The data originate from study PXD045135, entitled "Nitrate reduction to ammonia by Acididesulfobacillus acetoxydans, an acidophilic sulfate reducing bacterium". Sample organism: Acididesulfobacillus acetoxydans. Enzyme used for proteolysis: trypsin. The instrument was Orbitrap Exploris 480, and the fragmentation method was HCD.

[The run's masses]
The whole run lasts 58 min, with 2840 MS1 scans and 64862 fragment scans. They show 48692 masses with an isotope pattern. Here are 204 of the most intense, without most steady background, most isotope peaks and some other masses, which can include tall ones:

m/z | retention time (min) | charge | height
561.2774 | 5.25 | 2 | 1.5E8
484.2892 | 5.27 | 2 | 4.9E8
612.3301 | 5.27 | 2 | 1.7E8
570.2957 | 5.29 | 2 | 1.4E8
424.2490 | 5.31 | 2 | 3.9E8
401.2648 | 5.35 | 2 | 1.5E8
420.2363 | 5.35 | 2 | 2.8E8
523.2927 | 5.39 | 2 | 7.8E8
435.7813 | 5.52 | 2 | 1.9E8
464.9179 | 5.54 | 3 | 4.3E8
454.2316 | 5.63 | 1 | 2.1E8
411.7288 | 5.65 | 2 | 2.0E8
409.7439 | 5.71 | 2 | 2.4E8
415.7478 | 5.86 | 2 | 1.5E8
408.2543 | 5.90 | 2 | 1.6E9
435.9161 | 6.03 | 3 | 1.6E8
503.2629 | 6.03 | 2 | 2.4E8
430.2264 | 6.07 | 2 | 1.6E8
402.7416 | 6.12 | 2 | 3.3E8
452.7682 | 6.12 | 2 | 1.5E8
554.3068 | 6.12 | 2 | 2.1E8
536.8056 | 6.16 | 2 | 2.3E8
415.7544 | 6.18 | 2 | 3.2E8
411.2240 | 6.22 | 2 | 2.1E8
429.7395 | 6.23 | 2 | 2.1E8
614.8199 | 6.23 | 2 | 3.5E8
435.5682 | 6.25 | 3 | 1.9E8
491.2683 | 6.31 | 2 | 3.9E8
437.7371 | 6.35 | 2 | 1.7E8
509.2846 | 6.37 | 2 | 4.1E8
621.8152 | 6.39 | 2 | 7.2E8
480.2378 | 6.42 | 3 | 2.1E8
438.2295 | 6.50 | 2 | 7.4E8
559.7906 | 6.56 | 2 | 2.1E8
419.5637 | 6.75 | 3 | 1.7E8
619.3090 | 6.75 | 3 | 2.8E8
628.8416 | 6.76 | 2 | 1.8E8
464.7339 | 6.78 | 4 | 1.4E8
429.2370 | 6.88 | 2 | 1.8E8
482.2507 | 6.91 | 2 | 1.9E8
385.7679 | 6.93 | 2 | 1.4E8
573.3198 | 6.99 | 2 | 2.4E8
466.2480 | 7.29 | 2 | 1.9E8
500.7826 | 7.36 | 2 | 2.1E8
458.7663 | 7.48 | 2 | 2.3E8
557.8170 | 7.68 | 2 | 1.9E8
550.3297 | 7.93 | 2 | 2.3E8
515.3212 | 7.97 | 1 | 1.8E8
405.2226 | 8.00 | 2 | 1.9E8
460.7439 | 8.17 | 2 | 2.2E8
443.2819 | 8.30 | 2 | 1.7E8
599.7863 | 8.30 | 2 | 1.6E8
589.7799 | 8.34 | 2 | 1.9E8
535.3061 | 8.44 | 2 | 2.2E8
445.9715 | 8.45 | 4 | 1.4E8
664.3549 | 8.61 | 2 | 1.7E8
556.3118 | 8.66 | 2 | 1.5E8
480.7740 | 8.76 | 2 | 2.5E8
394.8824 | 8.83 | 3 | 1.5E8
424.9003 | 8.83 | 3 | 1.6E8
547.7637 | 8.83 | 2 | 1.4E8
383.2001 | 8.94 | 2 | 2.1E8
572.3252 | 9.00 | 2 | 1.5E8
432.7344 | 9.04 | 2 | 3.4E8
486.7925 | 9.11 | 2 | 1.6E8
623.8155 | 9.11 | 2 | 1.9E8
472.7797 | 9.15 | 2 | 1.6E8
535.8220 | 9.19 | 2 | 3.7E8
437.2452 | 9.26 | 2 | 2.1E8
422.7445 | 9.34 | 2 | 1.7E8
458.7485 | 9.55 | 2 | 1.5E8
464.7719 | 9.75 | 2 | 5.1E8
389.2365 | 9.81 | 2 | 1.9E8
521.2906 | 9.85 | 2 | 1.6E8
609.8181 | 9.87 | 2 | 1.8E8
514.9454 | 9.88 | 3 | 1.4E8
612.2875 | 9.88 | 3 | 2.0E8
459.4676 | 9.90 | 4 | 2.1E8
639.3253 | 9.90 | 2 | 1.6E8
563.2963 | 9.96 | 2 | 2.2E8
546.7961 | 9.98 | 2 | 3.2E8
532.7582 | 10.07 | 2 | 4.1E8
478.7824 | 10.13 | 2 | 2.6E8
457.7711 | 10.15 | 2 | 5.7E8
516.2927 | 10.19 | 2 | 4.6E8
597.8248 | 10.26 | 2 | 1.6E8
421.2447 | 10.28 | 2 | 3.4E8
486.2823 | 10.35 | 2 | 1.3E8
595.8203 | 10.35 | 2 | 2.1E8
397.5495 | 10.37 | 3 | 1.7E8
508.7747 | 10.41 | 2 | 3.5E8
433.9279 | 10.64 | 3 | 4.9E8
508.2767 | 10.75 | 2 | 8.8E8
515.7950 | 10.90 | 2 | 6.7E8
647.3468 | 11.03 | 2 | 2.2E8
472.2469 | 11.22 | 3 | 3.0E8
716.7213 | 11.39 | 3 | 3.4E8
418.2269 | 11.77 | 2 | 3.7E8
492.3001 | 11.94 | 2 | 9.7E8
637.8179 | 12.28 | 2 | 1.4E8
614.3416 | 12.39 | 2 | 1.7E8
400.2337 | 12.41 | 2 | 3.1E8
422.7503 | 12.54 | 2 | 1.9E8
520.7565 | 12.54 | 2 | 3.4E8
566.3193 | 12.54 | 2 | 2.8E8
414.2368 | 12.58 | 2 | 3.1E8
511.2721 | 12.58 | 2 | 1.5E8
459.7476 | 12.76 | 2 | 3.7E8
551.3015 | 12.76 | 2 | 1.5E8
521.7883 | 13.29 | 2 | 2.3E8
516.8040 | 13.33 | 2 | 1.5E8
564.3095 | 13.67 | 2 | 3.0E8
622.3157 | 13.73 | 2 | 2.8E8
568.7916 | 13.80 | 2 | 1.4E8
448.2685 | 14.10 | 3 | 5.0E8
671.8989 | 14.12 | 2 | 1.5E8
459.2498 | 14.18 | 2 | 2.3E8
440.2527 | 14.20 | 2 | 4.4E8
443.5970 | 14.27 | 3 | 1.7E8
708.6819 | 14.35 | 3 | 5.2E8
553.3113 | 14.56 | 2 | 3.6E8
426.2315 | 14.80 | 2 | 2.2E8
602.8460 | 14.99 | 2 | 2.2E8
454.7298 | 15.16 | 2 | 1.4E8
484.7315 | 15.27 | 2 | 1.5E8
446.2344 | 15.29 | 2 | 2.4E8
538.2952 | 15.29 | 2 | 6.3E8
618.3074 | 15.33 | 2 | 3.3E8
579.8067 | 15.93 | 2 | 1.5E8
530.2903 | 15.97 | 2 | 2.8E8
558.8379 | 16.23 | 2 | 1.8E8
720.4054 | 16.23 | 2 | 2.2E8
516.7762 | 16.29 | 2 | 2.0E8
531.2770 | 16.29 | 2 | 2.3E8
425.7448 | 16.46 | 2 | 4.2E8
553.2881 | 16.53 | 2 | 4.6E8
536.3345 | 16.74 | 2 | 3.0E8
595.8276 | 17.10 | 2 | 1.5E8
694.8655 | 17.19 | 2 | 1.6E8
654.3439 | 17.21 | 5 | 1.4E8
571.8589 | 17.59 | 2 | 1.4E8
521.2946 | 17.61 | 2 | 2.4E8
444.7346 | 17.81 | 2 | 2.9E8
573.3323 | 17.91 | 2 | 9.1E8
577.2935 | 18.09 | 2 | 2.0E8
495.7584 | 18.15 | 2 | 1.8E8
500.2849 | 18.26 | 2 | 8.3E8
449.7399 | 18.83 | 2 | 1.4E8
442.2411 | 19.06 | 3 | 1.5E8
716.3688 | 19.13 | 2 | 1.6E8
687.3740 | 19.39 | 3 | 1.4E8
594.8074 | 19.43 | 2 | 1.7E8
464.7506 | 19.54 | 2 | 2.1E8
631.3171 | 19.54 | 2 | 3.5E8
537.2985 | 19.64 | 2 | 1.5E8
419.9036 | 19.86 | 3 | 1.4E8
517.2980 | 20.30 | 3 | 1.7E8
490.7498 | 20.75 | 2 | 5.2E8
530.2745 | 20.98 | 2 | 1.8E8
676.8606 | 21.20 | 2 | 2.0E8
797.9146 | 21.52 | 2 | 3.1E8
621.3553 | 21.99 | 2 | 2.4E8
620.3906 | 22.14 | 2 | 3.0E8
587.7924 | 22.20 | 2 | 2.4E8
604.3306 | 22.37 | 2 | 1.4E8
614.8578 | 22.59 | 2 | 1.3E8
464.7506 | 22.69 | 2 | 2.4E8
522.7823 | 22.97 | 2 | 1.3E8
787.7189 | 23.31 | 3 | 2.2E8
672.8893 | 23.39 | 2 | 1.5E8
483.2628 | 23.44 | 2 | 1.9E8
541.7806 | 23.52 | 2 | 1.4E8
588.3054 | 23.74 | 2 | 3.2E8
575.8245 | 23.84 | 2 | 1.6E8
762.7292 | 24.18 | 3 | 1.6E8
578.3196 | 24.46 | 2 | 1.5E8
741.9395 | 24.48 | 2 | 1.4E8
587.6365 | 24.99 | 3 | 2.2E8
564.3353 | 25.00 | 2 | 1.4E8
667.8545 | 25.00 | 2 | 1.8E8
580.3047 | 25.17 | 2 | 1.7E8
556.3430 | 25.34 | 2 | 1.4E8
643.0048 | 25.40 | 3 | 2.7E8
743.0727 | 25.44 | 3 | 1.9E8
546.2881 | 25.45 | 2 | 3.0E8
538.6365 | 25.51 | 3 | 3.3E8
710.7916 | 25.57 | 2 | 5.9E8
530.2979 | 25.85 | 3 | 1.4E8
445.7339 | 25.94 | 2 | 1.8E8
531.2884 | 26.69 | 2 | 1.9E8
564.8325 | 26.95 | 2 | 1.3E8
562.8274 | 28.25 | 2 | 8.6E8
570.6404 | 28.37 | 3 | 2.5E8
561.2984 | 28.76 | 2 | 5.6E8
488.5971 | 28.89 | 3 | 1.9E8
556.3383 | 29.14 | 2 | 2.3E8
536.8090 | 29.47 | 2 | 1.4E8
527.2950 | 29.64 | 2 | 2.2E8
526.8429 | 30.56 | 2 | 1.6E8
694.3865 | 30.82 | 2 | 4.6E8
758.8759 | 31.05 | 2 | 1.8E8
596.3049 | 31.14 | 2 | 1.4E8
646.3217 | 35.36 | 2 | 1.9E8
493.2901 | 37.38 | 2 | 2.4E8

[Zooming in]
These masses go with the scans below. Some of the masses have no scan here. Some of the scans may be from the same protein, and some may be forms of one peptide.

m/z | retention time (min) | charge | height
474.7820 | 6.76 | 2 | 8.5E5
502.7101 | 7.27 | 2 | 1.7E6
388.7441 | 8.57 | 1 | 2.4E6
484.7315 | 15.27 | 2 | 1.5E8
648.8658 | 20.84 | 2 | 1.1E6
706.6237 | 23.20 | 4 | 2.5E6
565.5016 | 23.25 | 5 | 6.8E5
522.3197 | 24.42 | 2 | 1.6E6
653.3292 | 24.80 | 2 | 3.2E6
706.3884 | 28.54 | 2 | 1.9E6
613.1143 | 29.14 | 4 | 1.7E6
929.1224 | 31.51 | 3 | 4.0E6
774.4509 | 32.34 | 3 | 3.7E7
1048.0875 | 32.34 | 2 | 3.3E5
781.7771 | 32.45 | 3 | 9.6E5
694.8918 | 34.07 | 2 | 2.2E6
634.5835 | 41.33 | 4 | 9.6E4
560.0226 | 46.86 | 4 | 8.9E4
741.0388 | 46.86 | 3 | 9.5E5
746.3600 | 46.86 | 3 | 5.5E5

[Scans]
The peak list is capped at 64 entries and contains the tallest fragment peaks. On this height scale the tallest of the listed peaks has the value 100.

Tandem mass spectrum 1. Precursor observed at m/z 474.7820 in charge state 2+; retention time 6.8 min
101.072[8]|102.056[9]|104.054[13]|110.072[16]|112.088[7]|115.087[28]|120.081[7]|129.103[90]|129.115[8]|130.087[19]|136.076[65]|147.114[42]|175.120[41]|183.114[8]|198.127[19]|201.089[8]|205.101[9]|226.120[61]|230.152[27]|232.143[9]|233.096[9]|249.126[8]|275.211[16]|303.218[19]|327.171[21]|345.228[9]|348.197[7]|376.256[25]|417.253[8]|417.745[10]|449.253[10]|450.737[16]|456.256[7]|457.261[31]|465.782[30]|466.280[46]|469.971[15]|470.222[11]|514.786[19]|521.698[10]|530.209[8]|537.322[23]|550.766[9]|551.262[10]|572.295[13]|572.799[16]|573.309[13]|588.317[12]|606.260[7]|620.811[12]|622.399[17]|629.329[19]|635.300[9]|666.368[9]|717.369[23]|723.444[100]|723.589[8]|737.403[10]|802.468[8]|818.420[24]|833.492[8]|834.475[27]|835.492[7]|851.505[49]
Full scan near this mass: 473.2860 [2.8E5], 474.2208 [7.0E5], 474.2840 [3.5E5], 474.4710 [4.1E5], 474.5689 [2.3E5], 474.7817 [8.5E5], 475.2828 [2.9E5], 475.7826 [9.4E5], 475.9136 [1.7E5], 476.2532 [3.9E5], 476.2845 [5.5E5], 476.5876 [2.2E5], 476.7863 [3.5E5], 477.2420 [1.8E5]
Ion assignments: [(101.072, "imm Q"), (120.081, "imm F"), (129.103, "y(1)-H2O"), (130.087, "y(1)-NH3"), (147.114, "y(1)"), (198.127, "a(2)"), (226.120, "b(2)"), (275.211, "y(2)"), (327.171, "b(3)"), (348.197, "int. TFV"), (376.256, "y(3)"), (417.253, "y(7)-H2O++"), (417.745, "y(7)-NH3++"), (465.782, "precursor-H2O++"), (573.309, "b(5)"), (622.399, "y(5)"), (723.444, "y(6)"), (833.492, "y(7)-H2O"), (834.475, "y(7)-NH3"), (851.505, "y(7)")]
Best candidate: PQTFVTKK (very high, 99%)
Source protein: Pyruvate:ferredoxin oxidoreductase (DEACI_1060, A0A8S0XVN2)

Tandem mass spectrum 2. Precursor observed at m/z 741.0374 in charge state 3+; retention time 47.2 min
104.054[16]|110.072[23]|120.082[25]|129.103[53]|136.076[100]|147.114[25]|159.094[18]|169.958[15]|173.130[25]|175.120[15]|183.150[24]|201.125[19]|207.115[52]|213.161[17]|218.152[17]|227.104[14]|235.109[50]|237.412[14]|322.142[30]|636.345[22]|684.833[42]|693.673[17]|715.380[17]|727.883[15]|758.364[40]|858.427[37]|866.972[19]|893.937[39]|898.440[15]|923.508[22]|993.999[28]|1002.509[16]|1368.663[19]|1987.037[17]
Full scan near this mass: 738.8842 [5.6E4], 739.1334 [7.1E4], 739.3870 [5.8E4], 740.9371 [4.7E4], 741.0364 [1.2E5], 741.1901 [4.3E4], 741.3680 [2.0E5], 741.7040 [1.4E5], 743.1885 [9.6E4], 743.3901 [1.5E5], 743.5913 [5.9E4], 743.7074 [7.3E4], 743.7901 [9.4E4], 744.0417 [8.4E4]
Ion assignments: [(120.082, "imm F"), (129.103, "y(1)-H2O"), (136.076, "imm Y"), (147.114, "y(1)"), (201.125, "y(2)-NH3"), (207.115, "a(2)"), (218.152, "y(2)"), (235.109, "b(2)"), (322.142, "b(3)"), (636.345, "y(6)"), (684.833, "y(13)++"), (758.364, "y(14)++"), (858.427, "y(16)++"), (893.937, "y(17)++"), (993.999, "y(19)++"), (1368.663, "y(13)")]
Best candidate: YASLATVFPDAADQLFEAAAK and a sodium ion in place of a proton (+21.982 Da), position not fixed by the fragments (low, 40%)
Source protein: Pyruvate:ferredoxin oxidoreductase (DEACI_1060, A0A8S0XVN2), if the peptide is right

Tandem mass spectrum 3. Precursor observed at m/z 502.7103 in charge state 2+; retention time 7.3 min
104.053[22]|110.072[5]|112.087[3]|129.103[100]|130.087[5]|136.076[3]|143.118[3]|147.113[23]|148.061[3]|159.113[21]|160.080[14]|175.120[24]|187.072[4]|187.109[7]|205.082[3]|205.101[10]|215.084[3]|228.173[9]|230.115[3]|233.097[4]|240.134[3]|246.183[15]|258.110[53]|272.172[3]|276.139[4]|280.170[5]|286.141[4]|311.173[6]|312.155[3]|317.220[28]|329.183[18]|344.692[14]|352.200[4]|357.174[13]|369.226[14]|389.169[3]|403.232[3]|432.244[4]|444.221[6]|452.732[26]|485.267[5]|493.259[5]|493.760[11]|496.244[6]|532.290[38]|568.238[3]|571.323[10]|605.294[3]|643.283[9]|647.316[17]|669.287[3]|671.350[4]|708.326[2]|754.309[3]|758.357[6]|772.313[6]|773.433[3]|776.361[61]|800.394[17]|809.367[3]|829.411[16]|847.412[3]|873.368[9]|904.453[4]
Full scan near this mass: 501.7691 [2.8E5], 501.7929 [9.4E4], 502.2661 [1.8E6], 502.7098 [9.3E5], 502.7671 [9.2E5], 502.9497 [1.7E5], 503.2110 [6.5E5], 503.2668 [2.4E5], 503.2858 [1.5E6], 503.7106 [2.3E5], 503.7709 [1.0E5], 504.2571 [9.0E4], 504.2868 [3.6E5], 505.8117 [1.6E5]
Ion assignments: [(104.053, "imm M"), (136.076, "imm Y"), (148.061, "y(1)"), (187.072, "y(2)-H2O"), (205.082, "y(2)"), (205.101, "a(2)"), (215.084, "b(2)-H2O"), (233.097, "b(2)"), (496.244, "y(4)"), (643.283, "y(5)"), (708.326, "y(6)-CH4SO"), (754.309, "y(6)-H2O"), (772.313, "y(6)"), (809.367, "y(7)-CH4SO"), (873.368, "y(7)")]
Best candidate: MTEM(+15.99)KYGE (high, 90%)
Source protein: Pyruvate:ferredoxin oxidoreductase (DEACI_1060, A0A8S0XVN2)
Likely also present: VKEDYPPR (2+, m/z 502.27): y(1) 175.120, b(2) 228.173, y(2) 272.172, y(3) 369.226, y(4) 532.290, y(5) 647.316, y(6) 776.361, b(7) 829.411, y(7) 904.453

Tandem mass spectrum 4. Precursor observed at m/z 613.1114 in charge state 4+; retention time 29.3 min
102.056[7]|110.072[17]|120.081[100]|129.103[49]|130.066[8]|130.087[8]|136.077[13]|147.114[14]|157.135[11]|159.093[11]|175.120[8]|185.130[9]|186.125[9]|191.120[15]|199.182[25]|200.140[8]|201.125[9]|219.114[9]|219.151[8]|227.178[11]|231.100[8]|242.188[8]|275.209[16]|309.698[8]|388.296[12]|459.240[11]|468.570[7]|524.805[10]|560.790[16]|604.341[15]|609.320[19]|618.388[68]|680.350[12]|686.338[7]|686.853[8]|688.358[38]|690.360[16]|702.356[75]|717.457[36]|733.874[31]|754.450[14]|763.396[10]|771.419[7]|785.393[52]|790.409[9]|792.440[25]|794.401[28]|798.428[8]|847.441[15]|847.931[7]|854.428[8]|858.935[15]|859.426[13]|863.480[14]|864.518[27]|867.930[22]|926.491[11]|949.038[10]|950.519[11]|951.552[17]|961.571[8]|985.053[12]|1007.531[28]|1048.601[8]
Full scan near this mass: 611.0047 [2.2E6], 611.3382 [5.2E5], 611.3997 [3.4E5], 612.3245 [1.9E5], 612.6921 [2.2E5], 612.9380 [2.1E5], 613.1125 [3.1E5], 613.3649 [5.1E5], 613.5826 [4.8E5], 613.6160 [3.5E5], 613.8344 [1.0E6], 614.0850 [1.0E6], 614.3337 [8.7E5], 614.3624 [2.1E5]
Ion assignments: [(102.056, "imm E"), (120.081, "imm F"), (129.103, "y(1)-H2O"), (130.087, "y(1)-NH3"), (147.114, "y(1)"), (199.182, "a(2)"), (227.178, "b(2)"), (275.209, "y(2)"), (949.038, "y(17)++")]
Best candidate: LLAALAAEGKPQDPLFQQIVAKK (low, 60%)
Source protein: Pyruvate:ferredoxin oxidoreductase (DEACI_1060, A0A8S0XVN2), if the peptide is right
Likely also present: TPKLDELEHGPWPSFVTEIKK (4+, m/z 613.58): y(3) 388.296, y(5) 618.388, y(6) 717.457, b(8) 926.491, y(8) 951.552

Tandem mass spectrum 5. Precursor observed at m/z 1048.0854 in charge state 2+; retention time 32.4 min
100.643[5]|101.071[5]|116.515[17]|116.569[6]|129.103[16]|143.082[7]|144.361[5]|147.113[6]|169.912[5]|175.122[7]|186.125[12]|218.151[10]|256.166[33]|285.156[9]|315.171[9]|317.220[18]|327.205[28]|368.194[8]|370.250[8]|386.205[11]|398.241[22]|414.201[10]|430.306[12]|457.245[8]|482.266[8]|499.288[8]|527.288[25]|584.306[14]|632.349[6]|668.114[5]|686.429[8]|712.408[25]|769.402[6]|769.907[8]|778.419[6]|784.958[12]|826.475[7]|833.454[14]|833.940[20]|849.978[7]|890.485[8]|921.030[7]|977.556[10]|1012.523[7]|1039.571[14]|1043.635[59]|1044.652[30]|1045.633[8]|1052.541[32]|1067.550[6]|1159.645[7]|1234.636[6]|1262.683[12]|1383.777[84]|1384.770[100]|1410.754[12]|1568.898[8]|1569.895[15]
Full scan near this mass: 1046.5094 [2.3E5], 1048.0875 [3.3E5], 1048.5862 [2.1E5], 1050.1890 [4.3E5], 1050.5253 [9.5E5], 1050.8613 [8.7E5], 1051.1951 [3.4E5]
Ion assignments: [(101.071, "imm Q"), (129.103, "y(1)-H2O"), (143.082, "b(2)"), (147.113, "y(1)"), (186.125, "int. GK"), (218.151, "y(2)"), (256.166, "b(3)"), (315.171, "int. EGK"), (317.220, "y(3)"), (327.205, "b(4)"), (370.250, "a(5)"), (386.205, "int. AEGK"), (398.241, "b(5)"), (430.306, "y(4)"), (499.288, "a(6)"), (527.288, "b(6)"), (584.306, "b(7)"), (686.429, "y(6)"), (712.408, "b(8)"), (769.402, "b(15)++"), (769.907, "b(15)++ isotope"), (784.958, "y(14)++"), (833.454, "b(16)++"), (1039.571, "precursor-NH3++"), (1043.635, "y(9)"), (1052.541, "b(11)"), (1262.683, "b(13)"), (1383.777, "y(12)"), (1384.770, "y(12) isotope"), (1568.898, "y(14)")]
Best candidate: AALAAEGKPQDPLFQQIVAK (very high, 99%)
Source protein: Pyruvate:ferredoxin oxidoreductase (DEACI_1060, A0A8S0XVN2)

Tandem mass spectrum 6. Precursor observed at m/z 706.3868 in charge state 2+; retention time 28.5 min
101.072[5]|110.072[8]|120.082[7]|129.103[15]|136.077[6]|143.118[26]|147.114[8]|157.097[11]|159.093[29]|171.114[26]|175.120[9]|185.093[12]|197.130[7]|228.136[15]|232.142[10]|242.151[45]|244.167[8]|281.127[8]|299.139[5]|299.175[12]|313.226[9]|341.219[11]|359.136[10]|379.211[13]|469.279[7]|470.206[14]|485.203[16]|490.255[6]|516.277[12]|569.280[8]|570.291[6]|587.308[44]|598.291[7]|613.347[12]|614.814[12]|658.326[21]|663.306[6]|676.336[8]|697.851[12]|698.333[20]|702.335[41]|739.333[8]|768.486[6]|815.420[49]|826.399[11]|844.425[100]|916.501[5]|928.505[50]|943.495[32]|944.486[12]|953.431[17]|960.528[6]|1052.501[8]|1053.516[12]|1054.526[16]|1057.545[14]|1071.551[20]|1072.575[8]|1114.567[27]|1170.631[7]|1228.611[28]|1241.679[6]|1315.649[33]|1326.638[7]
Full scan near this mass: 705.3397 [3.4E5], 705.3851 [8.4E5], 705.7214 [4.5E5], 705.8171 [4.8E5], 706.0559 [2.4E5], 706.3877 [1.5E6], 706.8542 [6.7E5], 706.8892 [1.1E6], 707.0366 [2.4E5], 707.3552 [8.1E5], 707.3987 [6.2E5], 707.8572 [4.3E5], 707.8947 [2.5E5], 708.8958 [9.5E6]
Ion assignments: [(101.072, "imm Q"), (129.103, "y(1)-H2O"), (143.118, "a(2)"), (147.114, "y(1)"), (159.093, "imm W"), (171.114, "b(2)"), (242.151, "b(3)"), (299.175, "int. AVQ"), (313.226, "a(4)"), (341.219, "b(4)"), (469.279, "b(5)"), (470.206, "int. PAWD"), (490.255, "y(4)"), (569.280, "int. PAWDV"), (658.326, "y(5)-H2O"), (676.336, "y(5)"), (844.425, "y(7)"), (943.495, "y(8)"), (1054.526, "y(9)-NH3"), (1071.551, "y(9)"), (1170.631, "y(10)"), (1241.679, "y(11)")]
Best candidate: GIAVQVPAWDVEK (very high, 99%)
Source protein: Pyruvate:ferredoxin oxidoreductase (DEACI_1060, A0A8S0XVN2)

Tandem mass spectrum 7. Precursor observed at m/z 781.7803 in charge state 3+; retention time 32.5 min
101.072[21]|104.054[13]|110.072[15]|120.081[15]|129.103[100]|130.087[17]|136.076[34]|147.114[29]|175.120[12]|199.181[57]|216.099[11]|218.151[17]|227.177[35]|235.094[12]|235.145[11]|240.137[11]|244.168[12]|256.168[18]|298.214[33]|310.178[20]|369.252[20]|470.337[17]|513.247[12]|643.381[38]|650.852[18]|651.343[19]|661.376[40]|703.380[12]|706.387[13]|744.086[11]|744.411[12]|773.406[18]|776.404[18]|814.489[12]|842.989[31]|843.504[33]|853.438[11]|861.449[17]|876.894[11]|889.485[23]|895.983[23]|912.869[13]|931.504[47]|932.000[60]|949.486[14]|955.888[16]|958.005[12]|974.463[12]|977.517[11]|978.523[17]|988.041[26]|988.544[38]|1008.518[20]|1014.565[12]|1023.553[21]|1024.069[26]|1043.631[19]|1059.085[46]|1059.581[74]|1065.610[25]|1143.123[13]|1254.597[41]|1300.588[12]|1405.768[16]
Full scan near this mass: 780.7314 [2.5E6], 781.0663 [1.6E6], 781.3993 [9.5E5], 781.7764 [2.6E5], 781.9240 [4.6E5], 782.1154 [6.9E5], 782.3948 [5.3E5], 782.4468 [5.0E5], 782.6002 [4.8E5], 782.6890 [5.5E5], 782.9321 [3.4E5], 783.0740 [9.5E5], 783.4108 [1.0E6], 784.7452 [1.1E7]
Ion assignments: [(101.072, "imm Q"), (120.081, "imm F"), (129.103, "y(1)-H2O"), (130.087, "y(1)-NH3"), (147.114, "y(1)"), (199.181, "a(2)"), (218.151, "y(2)"), (227.177, "b(2)"), (256.168, "int. LAA"), (298.214, "b(3)"), (369.252, "b(4)"), (650.852, "b(13)++"), (703.380, "y(12)++"), (706.387, "y(20)+++"), (744.086, "y(21)+++"), (895.983, "y(16)++"), (931.504, "y(17)++"), (932.000, "y(17)++ isotope"), (988.041, "y(18)++"), (988.544, "y(18)++ isotope"), (1023.553, "y(19)++"), (1043.631, "y(9)"), (1059.085, "y(20)++"), (1059.581, "y(20)++ isotope")]
Best candidate: LLAALAAEGKPQDPLFQQIVAK with a sodium ion in place of a proton (+21.982 Da); the site is not settled (low, 40%)
Source protein: Pyruvate:ferredoxin oxidoreductase (DEACI_1060, A0A8S0XVN2), if the peptide is right

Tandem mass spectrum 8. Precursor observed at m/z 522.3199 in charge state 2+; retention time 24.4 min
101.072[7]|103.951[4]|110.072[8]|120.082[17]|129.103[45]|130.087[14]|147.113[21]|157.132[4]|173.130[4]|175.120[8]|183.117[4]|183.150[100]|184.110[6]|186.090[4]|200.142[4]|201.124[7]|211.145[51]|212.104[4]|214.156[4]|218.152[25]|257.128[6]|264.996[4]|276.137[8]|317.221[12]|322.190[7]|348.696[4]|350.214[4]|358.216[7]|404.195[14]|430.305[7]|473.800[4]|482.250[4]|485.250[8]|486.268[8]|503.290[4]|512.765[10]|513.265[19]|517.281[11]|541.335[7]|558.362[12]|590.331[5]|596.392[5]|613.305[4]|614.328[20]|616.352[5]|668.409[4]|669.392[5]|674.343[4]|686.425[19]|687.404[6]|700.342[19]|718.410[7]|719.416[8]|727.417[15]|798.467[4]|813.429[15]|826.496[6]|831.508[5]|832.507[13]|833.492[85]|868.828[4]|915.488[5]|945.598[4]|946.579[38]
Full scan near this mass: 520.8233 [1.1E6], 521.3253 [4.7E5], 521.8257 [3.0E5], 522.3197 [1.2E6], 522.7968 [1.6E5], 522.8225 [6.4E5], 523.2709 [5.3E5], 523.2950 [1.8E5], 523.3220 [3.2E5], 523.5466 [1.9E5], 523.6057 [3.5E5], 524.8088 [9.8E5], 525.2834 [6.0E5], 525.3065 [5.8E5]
Against scan 5, this peptide measures about 1051.53 Da lighter. Recurring here: scan 5's y(1), y(2), y(3), y(4) and y(6). Moved by the same mass: scan 5's b(13) to 211.145 (b(2) here).
Ion assignments: [(101.072, "imm Q"), (120.082, "imm F"), (129.103, "y(1)-H2O"), (130.087, "y(1)-NH3"), (147.113, "y(1)"), (183.150, "a(2)"), (200.142, "y(2)-H2O"), (201.124, "y(2)-NH3"), (211.145, "b(2)"), (218.152, "y(2)"), (257.128, "int. QQ"), (276.137, "int. FQ"), (317.221, "y(3)"), (358.216, "b(3)"), (404.195, "int. FQQ"), (430.305, "y(4)"), (486.268, "b(4)"), (517.281, "int. LFQQ"), (541.335, "y(5)-NH3"), (558.362, "y(5)"), (614.328, "b(5)"), (669.392, "y(6)-NH3"), (686.425, "y(6)"), (727.417, "b(6)"), (826.496, "b(7)"), (833.492, "y(7)"), (946.579, "y(8)")]
Best candidate: PLFQQIVAK (very high, 99%)
Source protein: Pyruvate:ferredoxin oxidoreductase (DEACI_1060, A0A8S0XVN2)

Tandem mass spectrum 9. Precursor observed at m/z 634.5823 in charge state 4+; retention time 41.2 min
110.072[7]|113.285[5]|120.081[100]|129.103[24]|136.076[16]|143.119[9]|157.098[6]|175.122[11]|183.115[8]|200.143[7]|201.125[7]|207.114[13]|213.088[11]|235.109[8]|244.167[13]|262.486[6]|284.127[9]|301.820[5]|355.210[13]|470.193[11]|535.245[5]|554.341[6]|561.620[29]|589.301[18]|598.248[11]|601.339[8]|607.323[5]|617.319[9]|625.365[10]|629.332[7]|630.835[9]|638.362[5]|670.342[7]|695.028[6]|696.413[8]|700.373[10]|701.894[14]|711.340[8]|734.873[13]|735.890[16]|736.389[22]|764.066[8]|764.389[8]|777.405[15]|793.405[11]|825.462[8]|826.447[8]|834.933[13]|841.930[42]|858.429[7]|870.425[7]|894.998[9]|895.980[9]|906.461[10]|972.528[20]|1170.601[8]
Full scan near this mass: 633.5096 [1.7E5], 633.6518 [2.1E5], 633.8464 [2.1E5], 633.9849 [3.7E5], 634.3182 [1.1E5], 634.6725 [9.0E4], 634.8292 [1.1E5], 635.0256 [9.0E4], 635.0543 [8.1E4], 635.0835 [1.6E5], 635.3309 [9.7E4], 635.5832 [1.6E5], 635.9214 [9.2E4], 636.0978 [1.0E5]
Ion assignments: [(110.072, "imm H"), (120.081, "imm F"), (129.103, "y(1)-H2O"), (136.076, "imm Y"), (201.125, "y(2)-NH3"), (207.114, "a(2)"), (213.088, "int. PD"), (235.109, "b(2)"), (284.127, "int. PDA"), (355.210, "y(3)"), (470.193, "int. PDAAD"), (554.341, "y(5)"), (561.620, "y(16)+++"), (589.301, "b(6)-H2O"), (598.248, "int. PDAADQ"), (696.413, "y(7)"), (700.373, "y(13)++"), (735.890, "y(14)++"), (736.389, "y(14)++ isotope"), (793.405, "y(15)++"), (825.462, "y(8)"), (841.930, "y(16)++"), (906.461, "y(17)-H2O++"), (972.528, "y(9)")]
Best candidate: YASLATVFPDAADQLFEAAAKHAK (high, 90%)
Source protein: Pyruvate:ferredoxin oxidoreductase (DEACI_1060, A0A8S0XVN2)

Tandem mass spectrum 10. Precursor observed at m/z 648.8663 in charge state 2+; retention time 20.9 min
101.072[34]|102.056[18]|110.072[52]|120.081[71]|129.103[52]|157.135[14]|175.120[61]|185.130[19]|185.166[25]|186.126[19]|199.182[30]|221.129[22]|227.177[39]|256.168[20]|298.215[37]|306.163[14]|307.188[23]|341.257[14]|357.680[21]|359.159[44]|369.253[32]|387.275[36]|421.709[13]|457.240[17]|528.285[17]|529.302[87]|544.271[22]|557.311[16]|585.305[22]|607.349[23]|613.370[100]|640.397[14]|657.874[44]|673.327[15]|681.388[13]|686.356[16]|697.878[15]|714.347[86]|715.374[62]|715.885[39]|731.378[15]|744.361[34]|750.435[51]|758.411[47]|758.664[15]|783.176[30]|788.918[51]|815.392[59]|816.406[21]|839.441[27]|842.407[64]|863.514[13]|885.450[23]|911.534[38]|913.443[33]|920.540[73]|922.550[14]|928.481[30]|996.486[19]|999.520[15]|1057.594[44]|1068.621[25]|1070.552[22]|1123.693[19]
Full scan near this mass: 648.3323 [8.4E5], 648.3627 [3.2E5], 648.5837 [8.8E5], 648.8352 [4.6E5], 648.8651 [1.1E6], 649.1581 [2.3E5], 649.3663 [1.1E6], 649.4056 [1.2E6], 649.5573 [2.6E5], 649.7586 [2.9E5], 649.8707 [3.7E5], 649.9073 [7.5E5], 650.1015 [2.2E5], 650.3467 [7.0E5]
Ion assignments: [(101.072, "imm Q"), (102.056, "imm E"), (199.182, "a(2)"), (227.177, "b(2)"), (256.168, "int. LAA"), (298.215, "b(3)"), (341.257, "a(4)"), (359.159, "y(3)"), (369.253, "b(4)"), (544.271, "y(5)"), (673.327, "y(6)"), (744.361, "y(7)"), (815.392, "y(8)"), (928.481, "y(9)"), (999.520, "y(10)"), (1070.552, "y(11)")]
Best candidate: LLAALAAEGKPQD (very high, 99%)
Source protein: Pyruvate:ferredoxin oxidoreductase (DEACI_1060, A0A8S0XVN2)

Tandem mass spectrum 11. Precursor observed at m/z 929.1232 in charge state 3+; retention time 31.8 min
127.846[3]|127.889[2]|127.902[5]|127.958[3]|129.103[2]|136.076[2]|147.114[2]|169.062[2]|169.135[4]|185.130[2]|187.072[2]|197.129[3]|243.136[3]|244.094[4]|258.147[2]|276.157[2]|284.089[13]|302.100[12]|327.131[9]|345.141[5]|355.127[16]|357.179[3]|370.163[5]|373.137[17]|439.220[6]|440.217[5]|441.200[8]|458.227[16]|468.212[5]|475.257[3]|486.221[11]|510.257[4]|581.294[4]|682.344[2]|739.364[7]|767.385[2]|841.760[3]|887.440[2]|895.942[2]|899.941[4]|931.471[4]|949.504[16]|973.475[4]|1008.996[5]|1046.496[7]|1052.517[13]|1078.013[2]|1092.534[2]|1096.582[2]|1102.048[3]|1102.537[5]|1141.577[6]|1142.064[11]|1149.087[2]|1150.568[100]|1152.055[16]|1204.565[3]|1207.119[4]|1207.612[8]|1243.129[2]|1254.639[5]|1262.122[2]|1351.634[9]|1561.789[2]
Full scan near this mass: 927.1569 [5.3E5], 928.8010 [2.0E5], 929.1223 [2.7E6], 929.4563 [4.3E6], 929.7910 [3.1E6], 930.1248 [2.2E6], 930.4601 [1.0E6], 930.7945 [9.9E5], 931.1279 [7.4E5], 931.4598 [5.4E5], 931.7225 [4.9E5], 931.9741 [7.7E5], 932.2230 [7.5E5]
Ion assignments: [(129.103, "y(1)-H2O"), (136.076, "imm Y"), (147.114, "y(1)"), (169.062, "b(2)-H2O"), (169.135, "int. PV-CO"), (185.130, "int. AL"), (187.072, "b(2)"), (197.129, "int. PV"), (244.094, "int. GDA"), (258.147, "y(2)-H2O"), (276.157, "y(2)"), (284.089, "b(3)-H2O"), (302.100, "b(3)"), (345.141, "a(4)"), (355.127, "b(4)-H2O"), (357.179, "int. GDAL"), (373.137, "b(4)"), (439.220, "y(3)"), (458.227, "a(5)"), (468.212, "b(5)-H2O"), (475.257, "y(9)++"), (486.221, "b(5)"), (510.257, "y(4)"), (581.294, "y(5)"), (682.344, "b(7)"), (739.364, "y(7)"), (899.941, "y(17)++"), (949.504, "y(9)"), (973.475, "y(18)++"), (1008.996, "y(19)++"), (1052.517, "b(21)++"), (1096.582, "y(10)"), (1102.048, "y(21)++"), (1141.577, "y(22)-H2O++"), (1142.064, "y(22)-NH3++"), (1150.568, "y(22)++"), (1207.119, "y(23)++"), (1207.612, "y(23)++ isotope"), (1254.639, "y(12)")]
Best candidate: EGDALPVSAFSGREDGTFPLGTAAYEK (very high, 99%)
Source protein: Pyruvate:ferredoxin oxidoreductase (DEACI_1060, A0A8S0XVN2)

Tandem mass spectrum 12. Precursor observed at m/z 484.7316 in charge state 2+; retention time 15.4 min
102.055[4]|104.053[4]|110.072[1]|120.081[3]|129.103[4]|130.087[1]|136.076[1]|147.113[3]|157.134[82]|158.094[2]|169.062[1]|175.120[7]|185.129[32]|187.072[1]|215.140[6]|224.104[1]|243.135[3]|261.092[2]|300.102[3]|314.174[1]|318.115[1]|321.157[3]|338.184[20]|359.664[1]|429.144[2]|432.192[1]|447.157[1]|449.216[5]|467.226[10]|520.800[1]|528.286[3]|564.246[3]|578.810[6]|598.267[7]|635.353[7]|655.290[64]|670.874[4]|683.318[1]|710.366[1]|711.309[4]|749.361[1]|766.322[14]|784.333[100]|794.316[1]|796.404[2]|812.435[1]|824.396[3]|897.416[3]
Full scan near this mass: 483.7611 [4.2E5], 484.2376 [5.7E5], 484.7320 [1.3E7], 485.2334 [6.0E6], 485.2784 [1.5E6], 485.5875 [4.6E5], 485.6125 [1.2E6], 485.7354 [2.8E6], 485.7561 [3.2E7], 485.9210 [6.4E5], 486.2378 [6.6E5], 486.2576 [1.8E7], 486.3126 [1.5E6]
Ion assignments: [(102.055, "imm E"), (104.053, "imm M"), (136.076, "imm Y"), (157.134, "a(2)"), (158.094, "y(1)-NH3"), (169.062, "int. EG-H2O"), (175.120, "y(1)"), (185.129, "b(2)"), (187.072, "int. EG"), (215.140, "int. LE-CO"), (243.135, "int. LE"), (261.092, "int. ME"), (300.102, "int. EGM-H2O"), (314.174, "b(3)"), (318.115, "int. EGM"), (321.157, "y(2)-NH3"), (338.184, "y(2)"), (447.157, "int. EGME"), (449.216, "y(7)++"), (467.226, "y(3)"), (598.267, "y(4)"), (655.290, "y(5)"), (766.322, "y(6)-H2O"), (784.333, "y(6)"), (897.416, "y(7)")]
Best candidate: ALEGMEYR (very high, 99%)
Source protein: Pyruvate:ferredoxin oxidoreductase (DEACI_1060, A0A8S0XVN2)

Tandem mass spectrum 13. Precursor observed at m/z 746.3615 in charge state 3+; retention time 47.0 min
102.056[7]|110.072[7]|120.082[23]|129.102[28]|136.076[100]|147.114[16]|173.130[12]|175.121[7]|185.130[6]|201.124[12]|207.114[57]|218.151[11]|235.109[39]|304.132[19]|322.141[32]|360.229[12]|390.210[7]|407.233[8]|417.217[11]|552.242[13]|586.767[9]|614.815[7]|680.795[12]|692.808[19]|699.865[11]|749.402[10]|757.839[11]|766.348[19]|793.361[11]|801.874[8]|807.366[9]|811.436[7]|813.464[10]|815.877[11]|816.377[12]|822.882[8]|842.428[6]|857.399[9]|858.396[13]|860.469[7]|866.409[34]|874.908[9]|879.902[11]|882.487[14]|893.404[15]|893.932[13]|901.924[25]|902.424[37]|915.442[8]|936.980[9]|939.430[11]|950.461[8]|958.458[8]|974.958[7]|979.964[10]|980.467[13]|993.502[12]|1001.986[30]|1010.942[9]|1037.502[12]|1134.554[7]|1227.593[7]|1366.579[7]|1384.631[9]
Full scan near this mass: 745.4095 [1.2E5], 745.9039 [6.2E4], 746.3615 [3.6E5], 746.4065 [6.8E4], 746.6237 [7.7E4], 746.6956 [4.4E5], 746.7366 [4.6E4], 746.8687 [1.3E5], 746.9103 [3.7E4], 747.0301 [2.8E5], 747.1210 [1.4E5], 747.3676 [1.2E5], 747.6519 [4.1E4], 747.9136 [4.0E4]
Against scan 9, this peptide measures about 298.24 Da lighter. Shared peaks include scan 9's b(2). Moved by the same mass, divided by the ion's charge: that scan's y(14)++ to 586.767 (y(11)++ here), y(16)++ to 692.808 (y(13)++ here).
Ion assignments: [(102.056, "imm E"), (120.082, "imm F"), (129.102, "y(1)-H2O"), (136.076, "imm Y"), (147.114, "y(1)"), (185.130, "int. LA"), (201.124, "y(2)-NH3"), (207.114, "a(2)"), (218.151, "y(2)"), (235.109, "b(2)"), (304.132, "b(3)-H2O"), (322.141, "b(3)"), (360.229, "y(4)"), (417.217, "b(4)-H2O"), (586.767, "y(11)++"), (692.808, "y(13)++"), (757.839, "y(14)-NH3++"), (766.348, "y(14)++"), (807.366, "y(15)-NH3++"), (815.877, "y(15)++"), (816.377, "y(15)++ isotope"), (857.399, "y(16)-H2O++"), (866.409, "y(16)++"), (893.404, "y(17)-NH3++"), (901.924, "y(17)++"), (902.424, "y(17)++ isotope"), (958.458, "y(18)++"), (1001.986, "y(19)++"), (1037.502, "y(20)++"), (1384.631, "y(13)")]
Best candidate: YASLATVFPDAADQLFEAAAK with a potassium ion in place of a proton (+37.956 Da) (unlocalised) (high, 90%)
Source protein: Pyruvate:ferredoxin oxidoreductase (DEACI_1060, A0A8S0XVN2)

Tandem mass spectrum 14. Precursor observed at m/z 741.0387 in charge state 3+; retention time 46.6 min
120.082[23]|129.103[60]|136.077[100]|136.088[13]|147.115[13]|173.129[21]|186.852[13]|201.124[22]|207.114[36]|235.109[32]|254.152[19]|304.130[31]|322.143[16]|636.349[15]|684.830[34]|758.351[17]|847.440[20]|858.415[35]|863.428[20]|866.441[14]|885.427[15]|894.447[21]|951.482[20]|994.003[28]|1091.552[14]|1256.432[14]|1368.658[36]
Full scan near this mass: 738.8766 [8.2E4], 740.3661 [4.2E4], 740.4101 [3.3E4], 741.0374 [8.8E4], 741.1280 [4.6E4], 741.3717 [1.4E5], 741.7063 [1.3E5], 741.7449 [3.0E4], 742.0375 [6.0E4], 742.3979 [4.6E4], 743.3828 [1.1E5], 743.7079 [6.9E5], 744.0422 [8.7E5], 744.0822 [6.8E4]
Ion assignments: [(120.082, "imm F"), (129.103, "y(1)-H2O"), (136.077, "imm Y"), (147.115, "y(1)"), (201.124, "y(2)-NH3"), (207.114, "a(2)"), (235.109, "b(2)"), (304.130, "b(3)-H2O"), (322.143, "b(3)"), (636.349, "y(6)"), (684.830, "y(13)++"), (858.415, "y(16)++"), (885.427, "y(17)-NH3++"), (994.003, "y(19)++"), (1368.658, "y(13)")]
Best candidate: YASLATVFPDAADQLFEAAAK with a sodium ion in place of a proton (+21.982 Da); the site is not settled (low, 40%)
Source protein: Pyruvate:ferredoxin oxidoreductase (DEACI_1060, A0A8S0XVN2), if the peptide is right

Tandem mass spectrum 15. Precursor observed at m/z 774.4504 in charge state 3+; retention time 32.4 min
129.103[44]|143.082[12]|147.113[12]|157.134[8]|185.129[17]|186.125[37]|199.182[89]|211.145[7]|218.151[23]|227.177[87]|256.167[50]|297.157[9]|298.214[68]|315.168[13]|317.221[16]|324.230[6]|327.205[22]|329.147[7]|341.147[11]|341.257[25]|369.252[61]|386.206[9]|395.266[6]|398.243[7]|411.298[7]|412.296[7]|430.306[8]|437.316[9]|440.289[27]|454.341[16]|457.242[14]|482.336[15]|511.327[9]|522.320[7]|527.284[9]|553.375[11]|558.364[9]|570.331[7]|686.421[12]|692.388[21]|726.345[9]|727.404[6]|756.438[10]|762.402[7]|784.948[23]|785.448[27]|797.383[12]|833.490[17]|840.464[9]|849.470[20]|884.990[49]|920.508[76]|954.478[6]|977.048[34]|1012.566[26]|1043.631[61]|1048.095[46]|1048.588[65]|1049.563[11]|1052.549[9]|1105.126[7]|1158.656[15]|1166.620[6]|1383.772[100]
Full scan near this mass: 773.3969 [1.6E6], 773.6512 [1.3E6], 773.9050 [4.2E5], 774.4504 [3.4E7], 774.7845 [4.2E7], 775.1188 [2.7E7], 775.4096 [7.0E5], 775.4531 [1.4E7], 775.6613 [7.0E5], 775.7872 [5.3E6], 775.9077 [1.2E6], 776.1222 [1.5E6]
Relative to scan 5, the neutral mass is about 226.17 Da heavier. The two peak together, so the shorter may have broken off the longer in the ion source. Recurring here: that scan's y(1), y(2), y(3), y(4), y(6), y(9), y(12) and y(14)++. Shifted by that mass: that scan's b(2) to 369.252 (b(4) here), b(3) to 482.336 (b(5) here), b(4) to 553.375 (b(6) here).
Ion assignments: [(129.103, "y(1)-H2O"), (143.082, "int. AA"), (147.113, "y(1)"), (157.134, "int. LA-CO"), (185.129, "int. LA"), (186.125, "int. GK"), (199.182, "a(2)"), (211.145, "int. PL"), (218.151, "y(2)"), (227.177, "b(2)"), (256.167, "int. LAA"), (297.157, "int. EGK-H2O"), (298.214, "b(3)"), (315.168, "int. EGK"), (317.221, "y(3)"), (327.205, "int. AALA"), (329.147, "int. AAEG"), (341.147, "int. PQD"), (341.257, "a(4)"), (369.252, "b(4)"), (386.206, "int. AEGK"), (412.296, "y(4)-H2O"), (430.306, "y(4)"), (454.341, "a(5)"), (482.336, "b(5)"), (522.320, "y(9)++"), (553.375, "b(6)"), (558.364, "y(5)"), (686.421, "y(6)"), (692.388, "y(12)++"), (756.438, "y(13)++"), (784.948, "y(14)++"), (785.448, "y(14)++ isotope"), (833.490, "y(7)"), (840.464, "y(15)-H2O++"), (849.470, "y(15)++"), (884.990, "y(16)++"), (920.508, "y(17)++"), (977.048, "y(18)++"), (1012.566, "y(19)++"), (1043.631, "y(9)"), (1048.095, "y(20)++"), (1048.588, "y(20)++ isotope"), (1158.656, "y(10)"), (1383.772, "y(12)")]
Best candidate: LLAALAAEGKPQDPLFQQIVAK (very high, 99%)
Source protein: Pyruvate:ferredoxin oxidoreductase (DEACI_1060, A0A8S0XVN2)

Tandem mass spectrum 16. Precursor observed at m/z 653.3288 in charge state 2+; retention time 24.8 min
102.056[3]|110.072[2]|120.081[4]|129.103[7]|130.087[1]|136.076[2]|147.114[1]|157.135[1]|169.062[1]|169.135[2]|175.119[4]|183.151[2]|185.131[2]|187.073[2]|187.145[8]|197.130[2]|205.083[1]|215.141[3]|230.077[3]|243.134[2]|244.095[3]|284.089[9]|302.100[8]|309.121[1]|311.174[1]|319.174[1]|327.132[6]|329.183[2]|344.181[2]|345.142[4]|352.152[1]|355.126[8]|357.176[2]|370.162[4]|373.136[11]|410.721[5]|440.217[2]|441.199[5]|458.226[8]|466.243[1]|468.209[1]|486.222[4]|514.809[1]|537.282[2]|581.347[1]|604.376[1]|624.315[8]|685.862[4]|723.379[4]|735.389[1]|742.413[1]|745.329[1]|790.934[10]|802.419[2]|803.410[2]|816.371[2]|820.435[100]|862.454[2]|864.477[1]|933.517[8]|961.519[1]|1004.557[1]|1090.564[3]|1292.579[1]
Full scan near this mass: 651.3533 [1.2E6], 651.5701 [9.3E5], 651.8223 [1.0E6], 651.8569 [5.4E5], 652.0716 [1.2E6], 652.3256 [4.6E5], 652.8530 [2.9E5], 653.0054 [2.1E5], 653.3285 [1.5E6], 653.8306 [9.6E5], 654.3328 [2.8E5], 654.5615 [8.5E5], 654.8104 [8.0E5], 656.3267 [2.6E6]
Compared with scan 11, this peptide measures about 1479.70 Da lighter. Shared peaks include that scan's b(2), b(3), b(4) and b(5). Shifted by that mass, divided by the ion's charge: that scan's y(22)++ to 410.721 (y(8)++ here).
Ion assignments: [(102.056, "a(1)"), (120.081, "imm F"), (157.135, "int. AL-CO"), (169.062, "b(2)-H2O"), (169.135, "int. PV-CO"), (175.119, "y(1)"), (185.131, "int. AL"), (187.073, "b(2)"), (197.130, "int. PV"), (244.095, "int. GDA"), (284.089, "b(3)-H2O"), (302.100, "b(3)"), (319.174, "y(3)"), (345.142, "a(4)"), (355.126, "b(4)-H2O"), (357.176, "int. GDAL"), (373.136, "b(4)"), (410.721, "y(8)++"), (458.226, "a(5)"), (466.243, "y(4)"), (468.209, "b(5)-H2O"), (486.222, "b(5)"), (537.282, "y(5)"), (624.315, "y(6)"), (723.379, "y(7)"), (802.419, "y(8)-H2O"), (803.410, "y(8)-NH3"), (820.435, "y(8)"), (933.517, "y(9)"), (1004.557, "y(10)")]
Best candidate: EGDALPVSAFSGR (very high, 99%)
Source protein: Pyruvate:ferredoxin oxidoreductase (DEACI_1060, A0A8S0XVN2)

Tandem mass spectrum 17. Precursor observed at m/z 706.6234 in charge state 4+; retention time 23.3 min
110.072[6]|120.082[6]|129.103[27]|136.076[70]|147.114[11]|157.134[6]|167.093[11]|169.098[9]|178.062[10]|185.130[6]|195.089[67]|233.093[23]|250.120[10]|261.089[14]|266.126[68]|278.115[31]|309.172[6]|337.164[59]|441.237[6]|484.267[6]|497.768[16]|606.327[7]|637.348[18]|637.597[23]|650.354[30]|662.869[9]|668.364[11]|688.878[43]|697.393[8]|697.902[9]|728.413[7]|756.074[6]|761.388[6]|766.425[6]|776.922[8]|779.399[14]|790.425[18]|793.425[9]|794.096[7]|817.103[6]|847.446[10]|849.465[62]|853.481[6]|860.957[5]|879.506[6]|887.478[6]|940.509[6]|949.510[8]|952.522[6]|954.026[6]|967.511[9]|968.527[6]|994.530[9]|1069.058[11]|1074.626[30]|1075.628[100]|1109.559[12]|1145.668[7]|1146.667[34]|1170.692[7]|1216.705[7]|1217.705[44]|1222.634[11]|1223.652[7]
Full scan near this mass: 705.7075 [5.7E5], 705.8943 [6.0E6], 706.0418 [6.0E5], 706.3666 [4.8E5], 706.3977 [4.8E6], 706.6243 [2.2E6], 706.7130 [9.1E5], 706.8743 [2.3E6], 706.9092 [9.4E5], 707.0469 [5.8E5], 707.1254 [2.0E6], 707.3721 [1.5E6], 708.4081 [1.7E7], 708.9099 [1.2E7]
Ion assignments: [(120.082, "imm F"), (129.103, "y(1)-H2O"), (136.076, "imm Y"), (147.114, "y(1)"), (250.120, "a(2)"), (261.089, "b(2)-NH3"), (278.115, "b(2)"), (497.768, "y(9)++"), (637.348, "y(23)++++"), (637.597, "y(23)++++ isotope"), (650.354, "y(6)"), (668.364, "y(12)++"), (761.388, "y(7)-H2O"), (779.399, "y(7)"), (790.425, "y(14)++"), (793.425, "y(21)+++"), (817.103, "y(22)+++"), (847.446, "y(15)++"), (849.465, "y(23)+++"), (887.478, "y(24)+++"), (994.530, "y(9)"), (1069.058, "y(19)++"), (1109.559, "y(10)"), (1222.634, "y(11)")]
Best candidate: YNPALKEEGKNPFILDSKEPTASFK (very high, 99%)
Source protein: Pyruvate:ferredoxin oxidoreductase (DEACI_1060, A0A8S0XVN2)
Likely also present: GHAAPVLYAALAEK (2+, m/z 705.89): b(2) 195.089, b(3) 266.126, b(4) 337.164, y(10) 1074.626, y(11) 1145.668, y(12) 1216.705

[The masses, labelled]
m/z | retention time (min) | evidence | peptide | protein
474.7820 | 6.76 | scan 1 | PQTFVTKK | Pyruvate:ferredoxin oxidoreductase (A0A8S0XVN2)
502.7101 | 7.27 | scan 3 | MTEM(+15.99)KYGE | Pyruvate:ferredoxin oxidoreductase (A0A8S0XVN2)
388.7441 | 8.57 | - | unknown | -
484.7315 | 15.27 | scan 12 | ALEGMEYR | Pyruvate:ferredoxin oxidoreductase (A0A8S0XVN2)
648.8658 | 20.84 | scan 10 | LLAALAAEGKPQD | Pyruvate:ferredoxin oxidoreductase (A0A8S0XVN2)
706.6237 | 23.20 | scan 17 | YNPALKEEGKNPFILDSKEPTASFK | Pyruvate:ferredoxin oxidoreductase (A0A8S0XVN2)
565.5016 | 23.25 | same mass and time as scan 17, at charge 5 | YNPALKEEGKNPFILDSKEPTASFK | Pyruvate:ferredoxin oxidoreductase (A0A8S0XVN2)
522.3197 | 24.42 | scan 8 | PLFQQIVAK | Pyruvate:ferredoxin oxidoreductase (A0A8S0XVN2)
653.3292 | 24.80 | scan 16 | EGDALPVSAFSGR | Pyruvate:ferredoxin oxidoreductase (A0A8S0XVN2)
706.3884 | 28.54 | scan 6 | GIAVQVPAWDVEK | Pyruvate:ferredoxin oxidoreductase (A0A8S0XVN2)
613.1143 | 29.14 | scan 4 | LLAALAAEGKPQDPLFQQIVAKK (uncertain) | Pyruvate:ferredoxin oxidoreductase (A0A8S0XVN2), if the peptide is right
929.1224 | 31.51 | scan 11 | EGDALPVSAFSGREDGTFPLGTAAYEK | Pyruvate:ferredoxin oxidoreductase (A0A8S0XVN2)
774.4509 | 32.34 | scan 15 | LLAALAAEGKPQDPLFQQIVAK | Pyruvate:ferredoxin oxidoreductase (A0A8S0XVN2)
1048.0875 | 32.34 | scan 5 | AALAAEGKPQDPLFQQIVAK | Pyruvate:ferredoxin oxidoreductase (A0A8S0XVN2)
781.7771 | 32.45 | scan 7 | LLAALAAEGKPQDPLFQQIVAK with a sodium ion in place of a proton (+21.982 Da); the site is not settled (only a guess) | Pyruvate:ferredoxin oxidoreductase (A0A8S0XVN2), if the peptide is right
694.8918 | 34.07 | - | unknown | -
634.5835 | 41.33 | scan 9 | YASLATVFPDAADQLFEAAAKHAK | Pyruvate:ferredoxin oxidoreductase (A0A8S0XVN2)
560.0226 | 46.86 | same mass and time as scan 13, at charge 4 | YASLATVFPDAADQLFEAAAK with a potassium ion in place of a proton (+37.956 Da); the site is not settled | Pyruvate:ferredoxin oxidoreductase (A0A8S0XVN2)
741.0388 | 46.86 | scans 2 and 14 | YASLATVFPDAADQLFEAAAK plus a sodium ion in place of a proton (+21.982 Da), site not determined (only a guess) | Pyruvate:ferredoxin oxidoreductase (A0A8S0XVN2), if the peptide is right
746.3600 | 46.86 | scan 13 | YASLATVFPDAADQLFEAAAK and a potassium ion in place of a proton (+37.956 Da), position not fixed by the fragments | Pyruvate:ferredoxin oxidoreductase (A0A8S0XVN2)

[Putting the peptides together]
- Scans 1, 3, 5, 6, 8, 9, 10, 11, 12, 13, 15, 16 and 17: 13 peptides of Pyruvate:ferredoxin oxidoreductase (DEACI_1060, A0A8S0XVN2). These scans cover residues 650-676, 678-690, 720-727, 732-739, 932-953, 1106-1130, 1139-1162 and 1171-1178 of its 1178 residues. Scans 2, 4, 7 and 14 may belong here too.